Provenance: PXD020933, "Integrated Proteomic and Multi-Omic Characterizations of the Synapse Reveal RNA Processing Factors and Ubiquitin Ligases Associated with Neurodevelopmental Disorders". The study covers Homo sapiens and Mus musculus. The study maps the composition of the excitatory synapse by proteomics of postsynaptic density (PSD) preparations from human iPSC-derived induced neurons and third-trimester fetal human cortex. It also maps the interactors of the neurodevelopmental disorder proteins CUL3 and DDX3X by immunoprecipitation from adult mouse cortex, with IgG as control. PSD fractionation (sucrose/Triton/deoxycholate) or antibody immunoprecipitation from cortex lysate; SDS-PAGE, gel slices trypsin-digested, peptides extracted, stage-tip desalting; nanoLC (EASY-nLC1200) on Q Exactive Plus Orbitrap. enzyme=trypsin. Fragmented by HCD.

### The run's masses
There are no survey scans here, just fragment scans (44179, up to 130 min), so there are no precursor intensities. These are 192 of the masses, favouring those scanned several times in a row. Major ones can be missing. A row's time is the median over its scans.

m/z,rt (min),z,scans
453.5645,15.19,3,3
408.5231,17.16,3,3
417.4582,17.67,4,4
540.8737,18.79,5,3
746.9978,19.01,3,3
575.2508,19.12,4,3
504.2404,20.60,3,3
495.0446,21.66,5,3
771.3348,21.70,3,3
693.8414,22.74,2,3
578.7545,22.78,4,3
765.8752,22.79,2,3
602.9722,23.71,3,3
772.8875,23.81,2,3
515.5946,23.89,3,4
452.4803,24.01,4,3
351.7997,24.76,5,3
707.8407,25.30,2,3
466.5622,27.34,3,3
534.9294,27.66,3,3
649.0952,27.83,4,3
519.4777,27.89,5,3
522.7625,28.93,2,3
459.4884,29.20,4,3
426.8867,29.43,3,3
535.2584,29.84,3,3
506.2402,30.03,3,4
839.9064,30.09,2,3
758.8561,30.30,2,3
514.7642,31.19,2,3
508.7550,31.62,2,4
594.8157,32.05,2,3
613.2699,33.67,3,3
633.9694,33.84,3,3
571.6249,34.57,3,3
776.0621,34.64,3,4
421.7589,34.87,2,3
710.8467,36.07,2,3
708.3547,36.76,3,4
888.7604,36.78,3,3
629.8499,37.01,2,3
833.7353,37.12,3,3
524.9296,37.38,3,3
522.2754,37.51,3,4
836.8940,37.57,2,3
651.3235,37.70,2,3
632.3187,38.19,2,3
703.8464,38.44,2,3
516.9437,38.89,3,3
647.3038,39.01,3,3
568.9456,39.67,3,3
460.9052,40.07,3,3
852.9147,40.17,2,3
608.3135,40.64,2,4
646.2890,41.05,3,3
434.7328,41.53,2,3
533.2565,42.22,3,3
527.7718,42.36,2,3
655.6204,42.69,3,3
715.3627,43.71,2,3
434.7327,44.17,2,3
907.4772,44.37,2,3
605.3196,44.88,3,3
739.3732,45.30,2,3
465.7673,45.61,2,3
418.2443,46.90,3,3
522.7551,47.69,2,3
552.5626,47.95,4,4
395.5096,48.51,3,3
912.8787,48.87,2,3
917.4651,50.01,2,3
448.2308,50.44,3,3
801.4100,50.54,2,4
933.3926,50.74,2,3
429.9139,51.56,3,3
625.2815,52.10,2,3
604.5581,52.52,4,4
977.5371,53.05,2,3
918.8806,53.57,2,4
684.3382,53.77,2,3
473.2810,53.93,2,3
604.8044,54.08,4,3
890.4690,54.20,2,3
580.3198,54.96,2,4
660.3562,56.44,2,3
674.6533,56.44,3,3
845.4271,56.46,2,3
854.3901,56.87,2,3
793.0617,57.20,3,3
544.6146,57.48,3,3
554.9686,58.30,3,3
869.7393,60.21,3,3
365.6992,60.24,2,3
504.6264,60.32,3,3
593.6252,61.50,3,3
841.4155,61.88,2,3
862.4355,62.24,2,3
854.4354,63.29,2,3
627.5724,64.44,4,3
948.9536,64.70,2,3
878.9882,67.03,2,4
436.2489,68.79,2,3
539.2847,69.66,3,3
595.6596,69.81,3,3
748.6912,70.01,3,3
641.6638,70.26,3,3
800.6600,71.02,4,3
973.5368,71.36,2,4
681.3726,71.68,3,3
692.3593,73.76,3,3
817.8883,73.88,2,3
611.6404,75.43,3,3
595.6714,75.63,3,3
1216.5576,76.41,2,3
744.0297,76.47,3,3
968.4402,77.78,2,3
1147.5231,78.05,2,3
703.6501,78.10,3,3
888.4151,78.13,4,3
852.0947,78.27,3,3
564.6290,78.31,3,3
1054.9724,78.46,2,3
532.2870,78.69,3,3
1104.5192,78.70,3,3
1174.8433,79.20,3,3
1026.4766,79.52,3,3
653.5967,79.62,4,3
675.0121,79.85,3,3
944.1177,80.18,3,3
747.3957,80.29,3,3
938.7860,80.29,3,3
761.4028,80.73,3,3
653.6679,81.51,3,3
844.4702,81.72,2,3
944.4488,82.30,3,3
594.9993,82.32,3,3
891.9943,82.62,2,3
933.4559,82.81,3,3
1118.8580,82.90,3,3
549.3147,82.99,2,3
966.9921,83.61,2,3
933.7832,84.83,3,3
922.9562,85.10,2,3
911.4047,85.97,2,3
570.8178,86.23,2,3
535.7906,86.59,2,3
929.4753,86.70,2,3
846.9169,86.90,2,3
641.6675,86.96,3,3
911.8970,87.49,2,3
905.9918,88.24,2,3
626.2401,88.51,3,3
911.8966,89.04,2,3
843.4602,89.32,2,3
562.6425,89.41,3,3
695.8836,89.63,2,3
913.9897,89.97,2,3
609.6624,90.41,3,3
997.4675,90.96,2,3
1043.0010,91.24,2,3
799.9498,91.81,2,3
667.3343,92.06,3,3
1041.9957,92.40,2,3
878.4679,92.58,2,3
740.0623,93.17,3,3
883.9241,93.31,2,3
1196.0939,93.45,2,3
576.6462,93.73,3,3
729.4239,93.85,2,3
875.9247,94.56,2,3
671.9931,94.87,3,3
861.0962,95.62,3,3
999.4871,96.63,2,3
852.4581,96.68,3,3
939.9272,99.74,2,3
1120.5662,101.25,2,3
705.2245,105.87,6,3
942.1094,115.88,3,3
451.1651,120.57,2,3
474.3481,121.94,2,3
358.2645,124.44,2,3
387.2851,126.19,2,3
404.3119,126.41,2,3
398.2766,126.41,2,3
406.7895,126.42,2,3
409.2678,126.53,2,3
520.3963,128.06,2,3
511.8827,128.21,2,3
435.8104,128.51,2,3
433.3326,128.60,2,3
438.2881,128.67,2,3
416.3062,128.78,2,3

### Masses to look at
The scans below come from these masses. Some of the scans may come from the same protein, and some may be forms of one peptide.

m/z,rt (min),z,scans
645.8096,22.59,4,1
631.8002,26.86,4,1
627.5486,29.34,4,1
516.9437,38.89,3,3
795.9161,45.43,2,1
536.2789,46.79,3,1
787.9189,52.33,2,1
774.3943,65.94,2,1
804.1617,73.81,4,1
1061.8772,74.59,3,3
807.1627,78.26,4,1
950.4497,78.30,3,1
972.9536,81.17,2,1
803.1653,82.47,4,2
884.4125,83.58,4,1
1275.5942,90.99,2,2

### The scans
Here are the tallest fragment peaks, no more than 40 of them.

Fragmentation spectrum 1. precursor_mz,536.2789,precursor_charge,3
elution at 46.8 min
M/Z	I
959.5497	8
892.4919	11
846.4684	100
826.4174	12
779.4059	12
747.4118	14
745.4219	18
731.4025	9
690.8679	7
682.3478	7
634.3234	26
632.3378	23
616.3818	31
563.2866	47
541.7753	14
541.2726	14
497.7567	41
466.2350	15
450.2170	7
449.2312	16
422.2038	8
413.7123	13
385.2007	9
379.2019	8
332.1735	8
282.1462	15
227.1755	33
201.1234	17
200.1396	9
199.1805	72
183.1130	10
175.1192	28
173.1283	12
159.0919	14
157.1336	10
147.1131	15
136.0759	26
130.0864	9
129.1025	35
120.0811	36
Peak labels:
y1+ +K	147.11
y3+ +TM	379.20
y4+ +S	466.24
y5+ +P	563.29
y5++	282.15
y6+ +A	634.32
y7+ +L	747.41
y1-H2O+	129.10
y1-NH3+	130.09
b7-NH3++	422.20
Suggested sequence: [Acetyl]-M[Oxidation]QKEITALAPSTMK (long shot)
Protein: Actin, cytoplasmic 1 (ACTB, P60709) (or a close relative), if the peptide is right

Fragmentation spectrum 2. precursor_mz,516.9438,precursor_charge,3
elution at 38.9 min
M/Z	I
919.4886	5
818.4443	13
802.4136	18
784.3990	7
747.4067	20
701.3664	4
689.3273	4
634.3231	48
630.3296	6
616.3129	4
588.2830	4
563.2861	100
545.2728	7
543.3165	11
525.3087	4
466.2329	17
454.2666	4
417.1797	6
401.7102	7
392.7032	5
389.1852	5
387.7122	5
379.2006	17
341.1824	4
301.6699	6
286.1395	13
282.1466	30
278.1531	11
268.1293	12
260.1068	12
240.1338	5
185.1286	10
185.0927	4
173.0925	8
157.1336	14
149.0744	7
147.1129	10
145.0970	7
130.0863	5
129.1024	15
Peak labels:
y1+ +K	147.11
y2+ +M	278.15
y3+ +T	379.20
y4+ +S	466.23
y5+ +P	563.29
y5++	282.15
y6+ +A	634.32
y7+ +L	747.41
y8+ +A	818.44
y9+ +T	919.49
b2+ +MQ	260.11
b5+ +KEI	630.33
b7+ +TA	802.41
b7++	401.71
y1-H2O+	129.10
y1-NH3+	130.09
y5-H2O+	545.27
y6-H2O+	616.31
b7-H2O+	784.40
b7-H2O++	392.70
internal TA-CO	145.10
internal AL-CO	157.13
internal TA	173.09
internal PS	185.09
internal AL	185.13
internal PST-H2O	268.13
internal PST	286.14
internal PSTM	417.18
Suggested sequence: MQKEITALAPSTMK (near certain)
Protein: Actin, cytoplasmic 1 (ACTB, P60709) (or a close relative)

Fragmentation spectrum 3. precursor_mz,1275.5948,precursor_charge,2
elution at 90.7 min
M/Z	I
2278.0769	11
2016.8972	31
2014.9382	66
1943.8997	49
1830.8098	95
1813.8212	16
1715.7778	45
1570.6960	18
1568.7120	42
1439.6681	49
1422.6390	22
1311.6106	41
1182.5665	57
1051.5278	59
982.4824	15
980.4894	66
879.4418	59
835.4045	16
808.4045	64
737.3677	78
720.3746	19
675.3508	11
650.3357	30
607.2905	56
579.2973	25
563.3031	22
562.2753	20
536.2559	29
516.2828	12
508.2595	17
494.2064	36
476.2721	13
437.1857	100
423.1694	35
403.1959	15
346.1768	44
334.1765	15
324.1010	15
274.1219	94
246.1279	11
Peak labels:
y4+	476.27
y5+ +S	563.30
y6+ +S	650.34
y7+ +S	737.37
y8+ +A	808.40
y9+ +A	879.44
y10+ +T	980.49
y11+ +A	1051.53
y12+ +M	1182.57
y13+ +E	1311.61
y14+ +Q	1439.67
y15+ +E	1568.71
y16+ +F	1715.78
y17+ +D	1830.81
y18+ +L	1943.90
y19+ +A	2014.94
b2+ +LC[Carbamidomethyl]	274.12
b3+ +Y	437.19
b4+ +V	536.26
b5+ +A	607.29
b6+ +L	720.37
b7+ +D	835.40
b13+	1570.70
b16+ +TAA	1813.82
y14-NH3+	1422.64
a2+	246.13
a4+	508.26
a5+	579.30
internal C[Carbamidomethyl]Y	324.10
internal YVA	334.18
internal C[Carbamidomethyl]YV	423.17
internal C[Carbamidomethyl]YVA	494.21
Suggested sequence: LC[Carbamidomethyl]YVALDFEQEMATAASSSSLEK (near certain)
Protein: Actin, cytoplasmic 1 (ACTB, P60709) (or a close relative)

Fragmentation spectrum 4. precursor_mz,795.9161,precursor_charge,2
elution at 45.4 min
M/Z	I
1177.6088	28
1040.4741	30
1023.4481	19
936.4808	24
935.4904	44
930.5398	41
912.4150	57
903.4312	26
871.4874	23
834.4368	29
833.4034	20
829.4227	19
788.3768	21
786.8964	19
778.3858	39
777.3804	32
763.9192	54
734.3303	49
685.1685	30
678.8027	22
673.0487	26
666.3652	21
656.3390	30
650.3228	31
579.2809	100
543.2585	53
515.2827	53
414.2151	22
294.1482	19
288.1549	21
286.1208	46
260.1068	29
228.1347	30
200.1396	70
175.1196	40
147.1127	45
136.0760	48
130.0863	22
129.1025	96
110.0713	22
Peak labels:
y1+ +K	147.11
y2+ +M[Oxidation]	294.15
y5+ +PST	579.28
y6+ +A	650.32
y8+ +AL	834.44
y9+ +T	935.49
y11+ +EI	1177.61
b2+ +[Delta:H(2)C(2)]-MQ	286.12
b3+ +K	414.22
b4+ +E	543.26
b5+ +I	656.34
y1-H2O+	129.10
y1-NH3+	130.09
y5-CH4SO+	515.28
y9-CH4SO+	871.49
precursor-CH4SO++	763.92
precursor-H2O++	786.90
Suggested sequence: [Delta:H(2)C(2)]-MQKEITALAPSTM[Oxidation]K (very likely)
Protein: Actin, cytoplasmic 1 (ACTB, P60709) (or a close relative)

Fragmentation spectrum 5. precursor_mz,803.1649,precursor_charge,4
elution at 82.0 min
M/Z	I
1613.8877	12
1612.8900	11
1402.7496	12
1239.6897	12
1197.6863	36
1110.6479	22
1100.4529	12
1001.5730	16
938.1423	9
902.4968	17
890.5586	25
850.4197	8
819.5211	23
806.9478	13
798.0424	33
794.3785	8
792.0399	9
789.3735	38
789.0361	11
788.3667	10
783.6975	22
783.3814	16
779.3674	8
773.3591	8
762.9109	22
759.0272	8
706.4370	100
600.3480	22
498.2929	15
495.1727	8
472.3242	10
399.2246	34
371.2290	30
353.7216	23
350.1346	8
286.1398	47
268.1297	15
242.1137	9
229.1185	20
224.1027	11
Peak labels:
y4+	472.32
y6+ +PH	706.44
y6++	353.72
y7+ +L	819.52
y8+ +A	890.56
y10+ +GY	1110.65
y11+ +E	1239.69
y12+ +Y	1402.75
y14+ +PI	1612.89
y14++	806.95
b2+ +[Delta:H(2)C(2)]-TT	229.12
b3+ +G	286.14
b4+ +I	399.22
b5+ +V	498.29
b3-H2O+	268.13
a4+	371.23
internal YEG	350.13
y14+ isotope	1613.89
Suggested sequence: [Delta:H(2)C(2)]-TTGIVMDSGDGVTHTVPIYEGYALPHAILR (toss-up)
Protein: Actin, cytoplasmic 1 (ACTB, P60709) (or a close relative), if the peptide is right

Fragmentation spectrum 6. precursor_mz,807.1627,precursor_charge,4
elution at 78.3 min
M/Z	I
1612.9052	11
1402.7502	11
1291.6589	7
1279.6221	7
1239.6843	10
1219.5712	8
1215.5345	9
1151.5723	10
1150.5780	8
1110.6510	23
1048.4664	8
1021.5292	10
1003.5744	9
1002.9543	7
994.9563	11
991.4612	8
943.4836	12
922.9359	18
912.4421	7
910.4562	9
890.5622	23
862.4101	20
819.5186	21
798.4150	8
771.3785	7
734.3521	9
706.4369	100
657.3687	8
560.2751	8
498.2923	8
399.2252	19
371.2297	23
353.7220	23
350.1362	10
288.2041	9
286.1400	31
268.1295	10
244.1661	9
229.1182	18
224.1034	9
Peak labels:
y2+ +LR	288.20
y6+	706.44
y6++	353.72
y7+ +L	819.52
y8+ +A	890.56
y10+ +GY	1110.65
y11+ +E	1239.68
y12+ +Y	1402.75
y14+ +PI	1612.91
b2+ +[Delta:H(2)C(2)]-TT	229.12
b3+ +G	286.14
b4+ +I	399.23
b5+ +V	498.29
b18++	912.44
b3-H2O+	268.13
a4+	371.23
internal YEG	350.14
internal PIYEG	560.28
Suggested sequence: [Delta:H(2)C(2)]-TTGIVM[Oxidation]DSGDGVTHTVPIYEGYALPHAILR (toss-up)
Protein: Actin, cytoplasmic 1 (ACTB, P60709) (or a close relative), if the peptide is right

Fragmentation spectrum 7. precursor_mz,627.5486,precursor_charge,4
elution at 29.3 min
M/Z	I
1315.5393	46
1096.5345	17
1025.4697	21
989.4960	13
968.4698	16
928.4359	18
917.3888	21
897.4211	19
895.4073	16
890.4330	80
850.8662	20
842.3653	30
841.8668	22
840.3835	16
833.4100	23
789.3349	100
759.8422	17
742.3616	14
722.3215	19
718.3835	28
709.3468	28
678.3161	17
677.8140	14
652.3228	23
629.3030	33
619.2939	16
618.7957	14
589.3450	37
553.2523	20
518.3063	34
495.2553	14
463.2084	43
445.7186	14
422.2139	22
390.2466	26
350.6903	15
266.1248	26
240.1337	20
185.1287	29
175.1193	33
Peak labels:
y1+ +R	175.12
y3+ +SK	390.25
y4+ +Q	518.31
y5+ +A	589.35
y6+ +E	718.38
y6+++	240.13
y7+ +D	833.41
y8+ +G	890.43
y8++	445.72
y9+ +V	989.50
y9++	495.26
y12++ +DSY	677.81
y17++	928.44
y17+++	619.29
b2+ +HQ	266.12
b4+ +GV	422.21
b5+ +M	553.25
b6+ +V	652.32
b7+ +G	709.35
b8+ +M	840.38
b9+ +G	897.42
b10+ +Q	1025.47
b13++ +KDS	678.32
b14++ +Y	759.84
b17++ +VGD	895.41
y6-H2O++	350.69
Suggested sequence: HQGVMVGMGQKDSYVGDEAQSKR (near certain)
Protein: Actin, cytoplasmic 1 (ACTB, P60709) (or a close relative)

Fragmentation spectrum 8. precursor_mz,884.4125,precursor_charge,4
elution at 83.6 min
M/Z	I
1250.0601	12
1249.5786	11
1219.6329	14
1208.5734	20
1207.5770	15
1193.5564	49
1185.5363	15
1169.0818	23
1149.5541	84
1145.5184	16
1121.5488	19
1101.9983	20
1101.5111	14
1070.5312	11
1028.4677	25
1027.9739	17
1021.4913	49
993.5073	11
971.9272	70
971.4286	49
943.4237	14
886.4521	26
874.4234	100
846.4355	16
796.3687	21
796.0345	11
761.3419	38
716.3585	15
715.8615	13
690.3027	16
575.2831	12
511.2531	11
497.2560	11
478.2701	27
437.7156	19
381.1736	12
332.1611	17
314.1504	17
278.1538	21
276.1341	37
Peak labels:
y2+ +MK	278.15
y4+ +SI	478.27
y9+	1070.53
y10+ +H	1207.58
y17++	971.43
y18++ +L	1027.97
y19++ +F	1101.51
y21++ +PS	1193.56
y21+++	796.03
b5+	690.30
b6+ +A	761.34
b6++	381.17
b7+ +L	874.42
b7++	437.72
b8+ +F	1021.49
b8++	511.25
b9+ +Q	1149.55
b9++	575.28
a7+	846.44
internal FQ	276.13
internal PSF-H2O	314.15
internal PSF	332.16
y21+++ isotope	796.37
y17++ isotope	971.93
y18++ isotope	1028.47
y10+ isotope	1208.57
Suggested sequence: FRC[Carbamidomethyl]PEALFQPSFLGMESC[Carbamidomethyl]GIHETTFNSIMK (very likely)
Protein: Actin, cytoplasmic 1 (ACTB, P60709) (or a close relative)

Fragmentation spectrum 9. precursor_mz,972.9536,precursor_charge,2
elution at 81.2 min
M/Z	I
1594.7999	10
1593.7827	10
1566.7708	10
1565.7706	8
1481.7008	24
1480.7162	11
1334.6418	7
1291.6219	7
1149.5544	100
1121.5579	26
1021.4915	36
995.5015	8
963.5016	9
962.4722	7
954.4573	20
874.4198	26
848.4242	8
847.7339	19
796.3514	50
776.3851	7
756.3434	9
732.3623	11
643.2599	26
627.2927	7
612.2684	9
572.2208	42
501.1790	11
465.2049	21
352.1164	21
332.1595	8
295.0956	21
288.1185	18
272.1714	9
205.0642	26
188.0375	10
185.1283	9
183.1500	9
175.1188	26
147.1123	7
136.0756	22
Relative to scan 8, this peptide measures about 1589.73 Da lighter. Shared peaks include that scan's b7+, b8+ and b9+.
Peak labels:
y2+ +M[Oxidation]E	295.10
y3+ +G	352.12
y4+ +L	465.20
y5+ +F	612.27
y7+ +PS	796.35
y13+	1481.70
b7+	874.42
b8+ +F	1021.49
b9+ +Q	1149.55
b12+ +PSF	1480.72
b13+ +L	1593.78
y3-CH4SO+	288.12
a9+	1121.56
internal AL	185.13
internal GM[Oxidation]	205.06
internal PSF	332.16
Suggested sequence: FRC[Carbamidomethyl]PEALFQPSFLGM[Oxidation]E (near certain)
Protein: Actin, cytoplasmic 1 (ACTB, P60709) (or a close relative)

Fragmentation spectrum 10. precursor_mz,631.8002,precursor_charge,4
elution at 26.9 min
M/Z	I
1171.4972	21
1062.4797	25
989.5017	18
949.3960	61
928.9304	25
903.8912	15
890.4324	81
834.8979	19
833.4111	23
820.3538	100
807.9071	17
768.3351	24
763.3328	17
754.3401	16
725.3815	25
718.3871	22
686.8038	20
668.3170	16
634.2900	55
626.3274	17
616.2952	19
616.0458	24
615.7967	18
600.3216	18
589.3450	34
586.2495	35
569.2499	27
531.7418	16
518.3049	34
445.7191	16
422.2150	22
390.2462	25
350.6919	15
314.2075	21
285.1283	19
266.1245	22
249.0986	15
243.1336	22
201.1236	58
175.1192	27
Compared with scan 7, the neutral mass is about 17.01 Da heavier. Recurring here: that scan's y3+, y4+, y5+, y6+, y7+, y8+, y8++ and y9+. Shifted by that mass, divided by the ion's charge: scan 7's b13++ to 686.80, b14++ to 768.34, b17++ to 903.89.
Peak labels:
y1+ +R	175.12
y3+ +SK	390.25
y4+ +Q	518.30
y5+ +A	589.35
y6+ +E	718.39
y7+ +D	833.41
y8+ +G	890.43
y8++	445.72
y9+ +V	989.50
y15++	834.90
y17++ +GM	928.93
b2+ +HQ	266.12
b4+ +GV	422.22
b5+ +M[Oxidation]	569.25
b5++	285.13
b6+ +V	668.32
b13++	686.80
b14++ +Y	768.34
b17++ +VGD	903.89
y6-H2O++	350.69
b2-NH3+	249.10
precursor-CH4SO++++	615.80
precursor-CH4SO++++ isotope	616.05
precursor-CH4SO++++ 2nd isotope	616.30
Suggested sequence: HQGVM[Oxidation]VGMGQ[Deamidated]KDSYVGDEAQSKR (likely)
Protein: Actin, cytoplasmic 1 (ACTB, P60709) (or a close relative), if the peptide is right

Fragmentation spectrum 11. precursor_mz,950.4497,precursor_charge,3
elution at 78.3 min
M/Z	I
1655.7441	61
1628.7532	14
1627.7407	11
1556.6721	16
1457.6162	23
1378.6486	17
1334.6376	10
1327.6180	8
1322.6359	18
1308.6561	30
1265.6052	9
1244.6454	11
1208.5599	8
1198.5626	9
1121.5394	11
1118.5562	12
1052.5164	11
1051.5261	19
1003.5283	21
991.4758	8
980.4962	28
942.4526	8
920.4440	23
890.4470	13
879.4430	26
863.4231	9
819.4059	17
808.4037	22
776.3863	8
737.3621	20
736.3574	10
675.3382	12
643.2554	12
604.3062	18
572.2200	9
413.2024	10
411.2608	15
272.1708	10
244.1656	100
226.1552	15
Against scan 3, this peptide measures about 299.15 Da heavier. Recurring here: scan 3's y7+, y8+, y9+, y10+ and y11+.
Peak labels:
y7+	737.36
y8+ +A	808.40
y9+ +A	879.44
y10+ +T	980.50
y11+ +A	1051.53
y12+ +M[Oxidation]	1198.56
y13+ +E	1327.62
b6+	819.41
b7+ +A	890.45
b8+ +L	1003.53
b9+ +D	1118.56
Suggested sequence: [Delta:H(2)C(2)]-EKLC[Carbamidomethyl]YVALDFEQEM[Oxidation]ATAASSSSLEK (likely)
Protein: Actin, cytoplasmic 1 (ACTB, P60709) (or a close relative), if the peptide is right

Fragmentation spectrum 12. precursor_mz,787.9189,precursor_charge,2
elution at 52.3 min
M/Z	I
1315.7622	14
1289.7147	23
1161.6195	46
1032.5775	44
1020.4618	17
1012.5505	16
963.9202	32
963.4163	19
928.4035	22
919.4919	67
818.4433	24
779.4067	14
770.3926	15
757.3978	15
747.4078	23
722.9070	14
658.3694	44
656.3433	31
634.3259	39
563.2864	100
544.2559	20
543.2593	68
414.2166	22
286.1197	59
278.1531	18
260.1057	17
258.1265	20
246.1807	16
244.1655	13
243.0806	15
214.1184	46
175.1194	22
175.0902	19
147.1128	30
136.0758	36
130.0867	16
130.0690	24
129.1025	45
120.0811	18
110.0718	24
Against scan 4, the neutral mass is about 15.99 Da lighter. Shared peaks include scan 4's b2+, b3+, b4+, b5+ and y1+. Moved by the same mass: that scan's y2+ to 278.15, y5+ to 563.29, y6+ to 634.33, y8+ to 818.44, y9+ to 919.49.
Peak labels:
y1+ +K	147.11
y2+ +M	278.15
y5+ +PST	563.29
y6+ +A	634.33
y7+ +L	747.41
y8+ +A	818.44
y9+ +T	919.49
y10+ +I	1032.58
y11+ +E	1161.62
y12+ +K	1289.71
b2+ +[Delta:H(2)C(2)]-MQ	286.12
b3+ +K	414.22
b4+ +E	543.26
b5+ +I	656.34
b6+ +T	757.40
b9+ +ALA	1012.55
y1-H2O+	129.10
y1-NH3+	130.09
a1+	130.07
a2+	258.13
precursor-NH3++	779.41
Suggested sequence: [Delta:H(2)C(2)]-MQKEITALAPSTMK (very likely)
Protein: Actin, cytoplasmic 1 (ACTB, P60709) (or a close relative)

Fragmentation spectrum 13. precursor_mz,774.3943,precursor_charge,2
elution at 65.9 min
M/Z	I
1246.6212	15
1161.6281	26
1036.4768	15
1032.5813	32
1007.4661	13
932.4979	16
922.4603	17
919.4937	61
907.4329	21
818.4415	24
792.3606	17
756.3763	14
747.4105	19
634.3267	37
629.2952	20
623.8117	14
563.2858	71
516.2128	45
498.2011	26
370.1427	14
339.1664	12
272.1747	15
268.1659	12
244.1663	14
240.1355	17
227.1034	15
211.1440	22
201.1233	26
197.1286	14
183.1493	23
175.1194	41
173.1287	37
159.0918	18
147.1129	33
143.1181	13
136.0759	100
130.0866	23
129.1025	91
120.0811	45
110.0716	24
Against scan 2, the neutral mass is about 1.04 Da lighter. The peaks in common include scan 2's y1+, y5+, y6+, y7+, y8+ and y9+. Shifted by that mass: scan 2's b5+ to 629.30.
Peak labels:
y1+ +K	147.11
y5+	563.29
y6+ +A	634.33
y7+ +L	747.41
y8+ +A	818.44
y9+ +T	919.49
y10+ +I	1032.58
y11+ +E	1161.63
b4+	516.21
b5+ +I	629.30
y1-H2O+	129.10
y1-NH3+	130.09
b3-NH3+	370.14
b4-H2O+	498.20
Suggested sequence: M[Oxidation]Q[Ammonia-loss]KEITALAPSTMK (likely)
Protein: Actin, cytoplasmic 1 (ACTB, P60709) (or a close relative), if the peptide is right

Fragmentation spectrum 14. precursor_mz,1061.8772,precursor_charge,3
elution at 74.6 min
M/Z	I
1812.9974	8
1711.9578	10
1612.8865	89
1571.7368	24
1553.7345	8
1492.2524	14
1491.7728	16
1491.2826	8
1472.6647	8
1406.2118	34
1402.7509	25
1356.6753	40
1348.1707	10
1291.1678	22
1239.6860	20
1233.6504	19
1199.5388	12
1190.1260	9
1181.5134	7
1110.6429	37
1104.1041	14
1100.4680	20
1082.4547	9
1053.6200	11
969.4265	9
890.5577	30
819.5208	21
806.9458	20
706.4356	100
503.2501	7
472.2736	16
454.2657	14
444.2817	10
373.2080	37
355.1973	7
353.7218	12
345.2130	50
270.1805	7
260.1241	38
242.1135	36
Peak labels:
y6+	706.44
y6++	353.72
y7+ +L	819.52
y8+ +A	890.56
y9+ +Y	1053.62
y10+ +G	1110.64
y11+ +E	1239.69
y12+ +Y	1402.75
y14+ +PI	1612.89
y14++	806.95
y15+ +V	1711.96
y16+ +T	1813.00
y20++	1104.10
y22++ +GD	1190.13
y23++ +S	1233.65
y24++ +D	1291.17
y26++ +VM	1406.21
b3+ +TTG	260.12
b4+ +I	373.21
b5+ +V	472.27
b15+	1472.66
b16+ +V	1571.74
y25-NH3++	1348.17
b3-H2O+	242.11
b4-H2O+	355.20
b5-H2O+	454.27
b16-H2O+	1553.73
a4+	345.21
a5+	444.28
internal GIV	270.18
internal PIYE	503.25
Suggested sequence: TTGIVMDSGDGVTHTVPIYEGYALPHAILR (near certain)
Protein: Actin, cytoplasmic 1 (ACTB, P60709) (or a close relative)

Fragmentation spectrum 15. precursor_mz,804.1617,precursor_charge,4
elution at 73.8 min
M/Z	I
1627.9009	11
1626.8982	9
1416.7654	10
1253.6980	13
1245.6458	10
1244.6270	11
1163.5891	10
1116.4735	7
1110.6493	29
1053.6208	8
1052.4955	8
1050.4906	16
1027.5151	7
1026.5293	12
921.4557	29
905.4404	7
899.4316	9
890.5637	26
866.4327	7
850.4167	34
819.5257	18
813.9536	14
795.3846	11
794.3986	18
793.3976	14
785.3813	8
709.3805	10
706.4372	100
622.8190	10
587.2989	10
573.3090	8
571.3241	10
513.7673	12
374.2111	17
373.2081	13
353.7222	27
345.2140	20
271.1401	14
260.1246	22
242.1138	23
Peak labels:
y6+	706.44
y6++	353.72
y7+ +L	819.53
y8+ +A	890.56
y9+ +Y	1053.62
y10+ +G	1110.65
y11+ +E[Methyl]	1253.70
y12+ +Y	1416.77
y14+ +PI	1626.90
y14++	813.95
b3+ +TTG	260.12
b4+ +I	373.21
b18++	899.43
b20++ +YE[Methyl]	1052.50
b3-H2O+	242.11
a4+	345.21
y14+ isotope	1627.90
Suggested sequence: TTGIVM[Oxidation]DSGDGVTHTVPIYE[Methyl]GYALPHAILR (toss-up)
Protein: Actin, cytoplasmic 1 (ACTB, P60709) (or a close relative), if the peptide is right

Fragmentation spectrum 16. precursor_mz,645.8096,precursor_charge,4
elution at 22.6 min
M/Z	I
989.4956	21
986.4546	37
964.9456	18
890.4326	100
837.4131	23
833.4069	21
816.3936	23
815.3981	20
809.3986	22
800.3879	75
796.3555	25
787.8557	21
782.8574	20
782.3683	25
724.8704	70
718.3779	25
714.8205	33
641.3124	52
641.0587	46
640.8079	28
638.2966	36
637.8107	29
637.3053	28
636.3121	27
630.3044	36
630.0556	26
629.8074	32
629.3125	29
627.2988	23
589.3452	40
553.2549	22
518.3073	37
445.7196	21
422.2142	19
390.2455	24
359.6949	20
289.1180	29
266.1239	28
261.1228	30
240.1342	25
Peak labels:
y3+ +SKR	390.25
y4+ +Q	518.31
y5+ +A	589.35
y6+ +E	718.38
y6++	359.69
y6+++	240.13
y7+ +D	833.41
y8+ +G	890.43
y8++	445.72
y9+ +V	989.50
y17++	964.95
b2+ +HQ	266.12
b4+ +GV	422.21
b5+ +M	553.25
b13++	714.82
b14++ +Y	796.36
y7-H2O+	815.40
y7-NH3+	816.39
precursor-CH4SO++++	629.81
precursor-H2O++++	641.31
precursor-CH4SO++++ isotope	630.06
precursor-CH4SO++++ 2nd isotope	630.30
Suggested sequence: HQGVMVGM[Oxidation]GQK[Carbamidomethyl]DSYVGDEAQSKR (long shot)
Protein: Actin, cytoplasmic 1 (ACTB, P60709) (or a close relative), if the peptide is right

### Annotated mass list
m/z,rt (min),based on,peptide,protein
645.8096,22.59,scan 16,HQGVMVGM[Oxidation]GQK[Carbamidomethyl]DSYVGDEAQSKR (only a guess),"ACTB (or a close relative), if the peptide is right"
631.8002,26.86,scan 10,HQGVM[Oxidation]VGMGQ[Deamidated]KDSYVGDEAQSKR (uncertain),"ACTB (or a close relative), if the peptide is right"
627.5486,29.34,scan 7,HQGVMVGMGQKDSYVGDEAQSKR,ACTB (or a close relative)
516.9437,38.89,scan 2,MQKEITALAPSTMK,ACTB (or a close relative)
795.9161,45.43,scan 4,[Delta:H(2)C(2)]-MQKEITALAPSTM[Oxidation]K,ACTB (or a close relative)
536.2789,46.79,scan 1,[Acetyl]-M[Oxidation]QKEITALAPSTMK (only a guess),"ACTB (or a close relative), if the peptide is right"
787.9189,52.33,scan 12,[Delta:H(2)C(2)]-MQKEITALAPSTMK,ACTB (or a close relative)
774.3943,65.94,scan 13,M[Oxidation]Q[Ammonia-loss]KEITALAPSTMK (uncertain),"ACTB (or a close relative), if the peptide is right"
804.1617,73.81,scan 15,TTGIVM[Oxidation]DSGDGVTHTVPIYE[Methyl]GYALPHAILR (only a guess),"ACTB (or a close relative), if the peptide is right"
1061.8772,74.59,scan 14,TTGIVMDSGDGVTHTVPIYEGYALPHAILR,ACTB (or a close relative)
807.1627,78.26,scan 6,[Delta:H(2)C(2)]-TTGIVM[Oxidation]DSGDGVTHTVPIYEGYALPHAILR (only a guess),"ACTB (or a close relative), if the peptide is right"
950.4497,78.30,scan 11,[Delta:H(2)C(2)]-EKLC[Carbamidomethyl]YVALDFEQEM[Oxidation]ATAASSSSLEK (uncertain),"ACTB (or a close relative), if the peptide is right"
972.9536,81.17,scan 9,FRC[Carbamidomethyl]PEALFQPSFLGM[Oxidation]E,ACTB (or a close relative)
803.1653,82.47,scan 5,[Delta:H(2)C(2)]-TTGIVMDSGDGVTHTVPIYEGYALPHAILR (only a guess),"ACTB (or a close relative), if the peptide is right"
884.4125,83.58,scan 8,FRC[Carbamidomethyl]PEALFQPSFLGMESC[Carbamidomethyl]GIHETTFNSIMK,ACTB (or a close relative)
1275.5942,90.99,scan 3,LC[Carbamidomethyl]YVALDFEQEMATAASSSSLEK,ACTB (or a close relative)

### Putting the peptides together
- Scans 2, 3, 4, 7, 8, 9, 12 and 14: 6 peptides of Actin, cytoplasmic 1 (ACTB, P60709). These scans cover residues 40-62, 148-177, 216-238, 255-284 and 313-326 of its 375 residues. Each could also come from a close relative. Scans 1, 5, 6, 10, 11, 13, 15 and 16 may belong here too.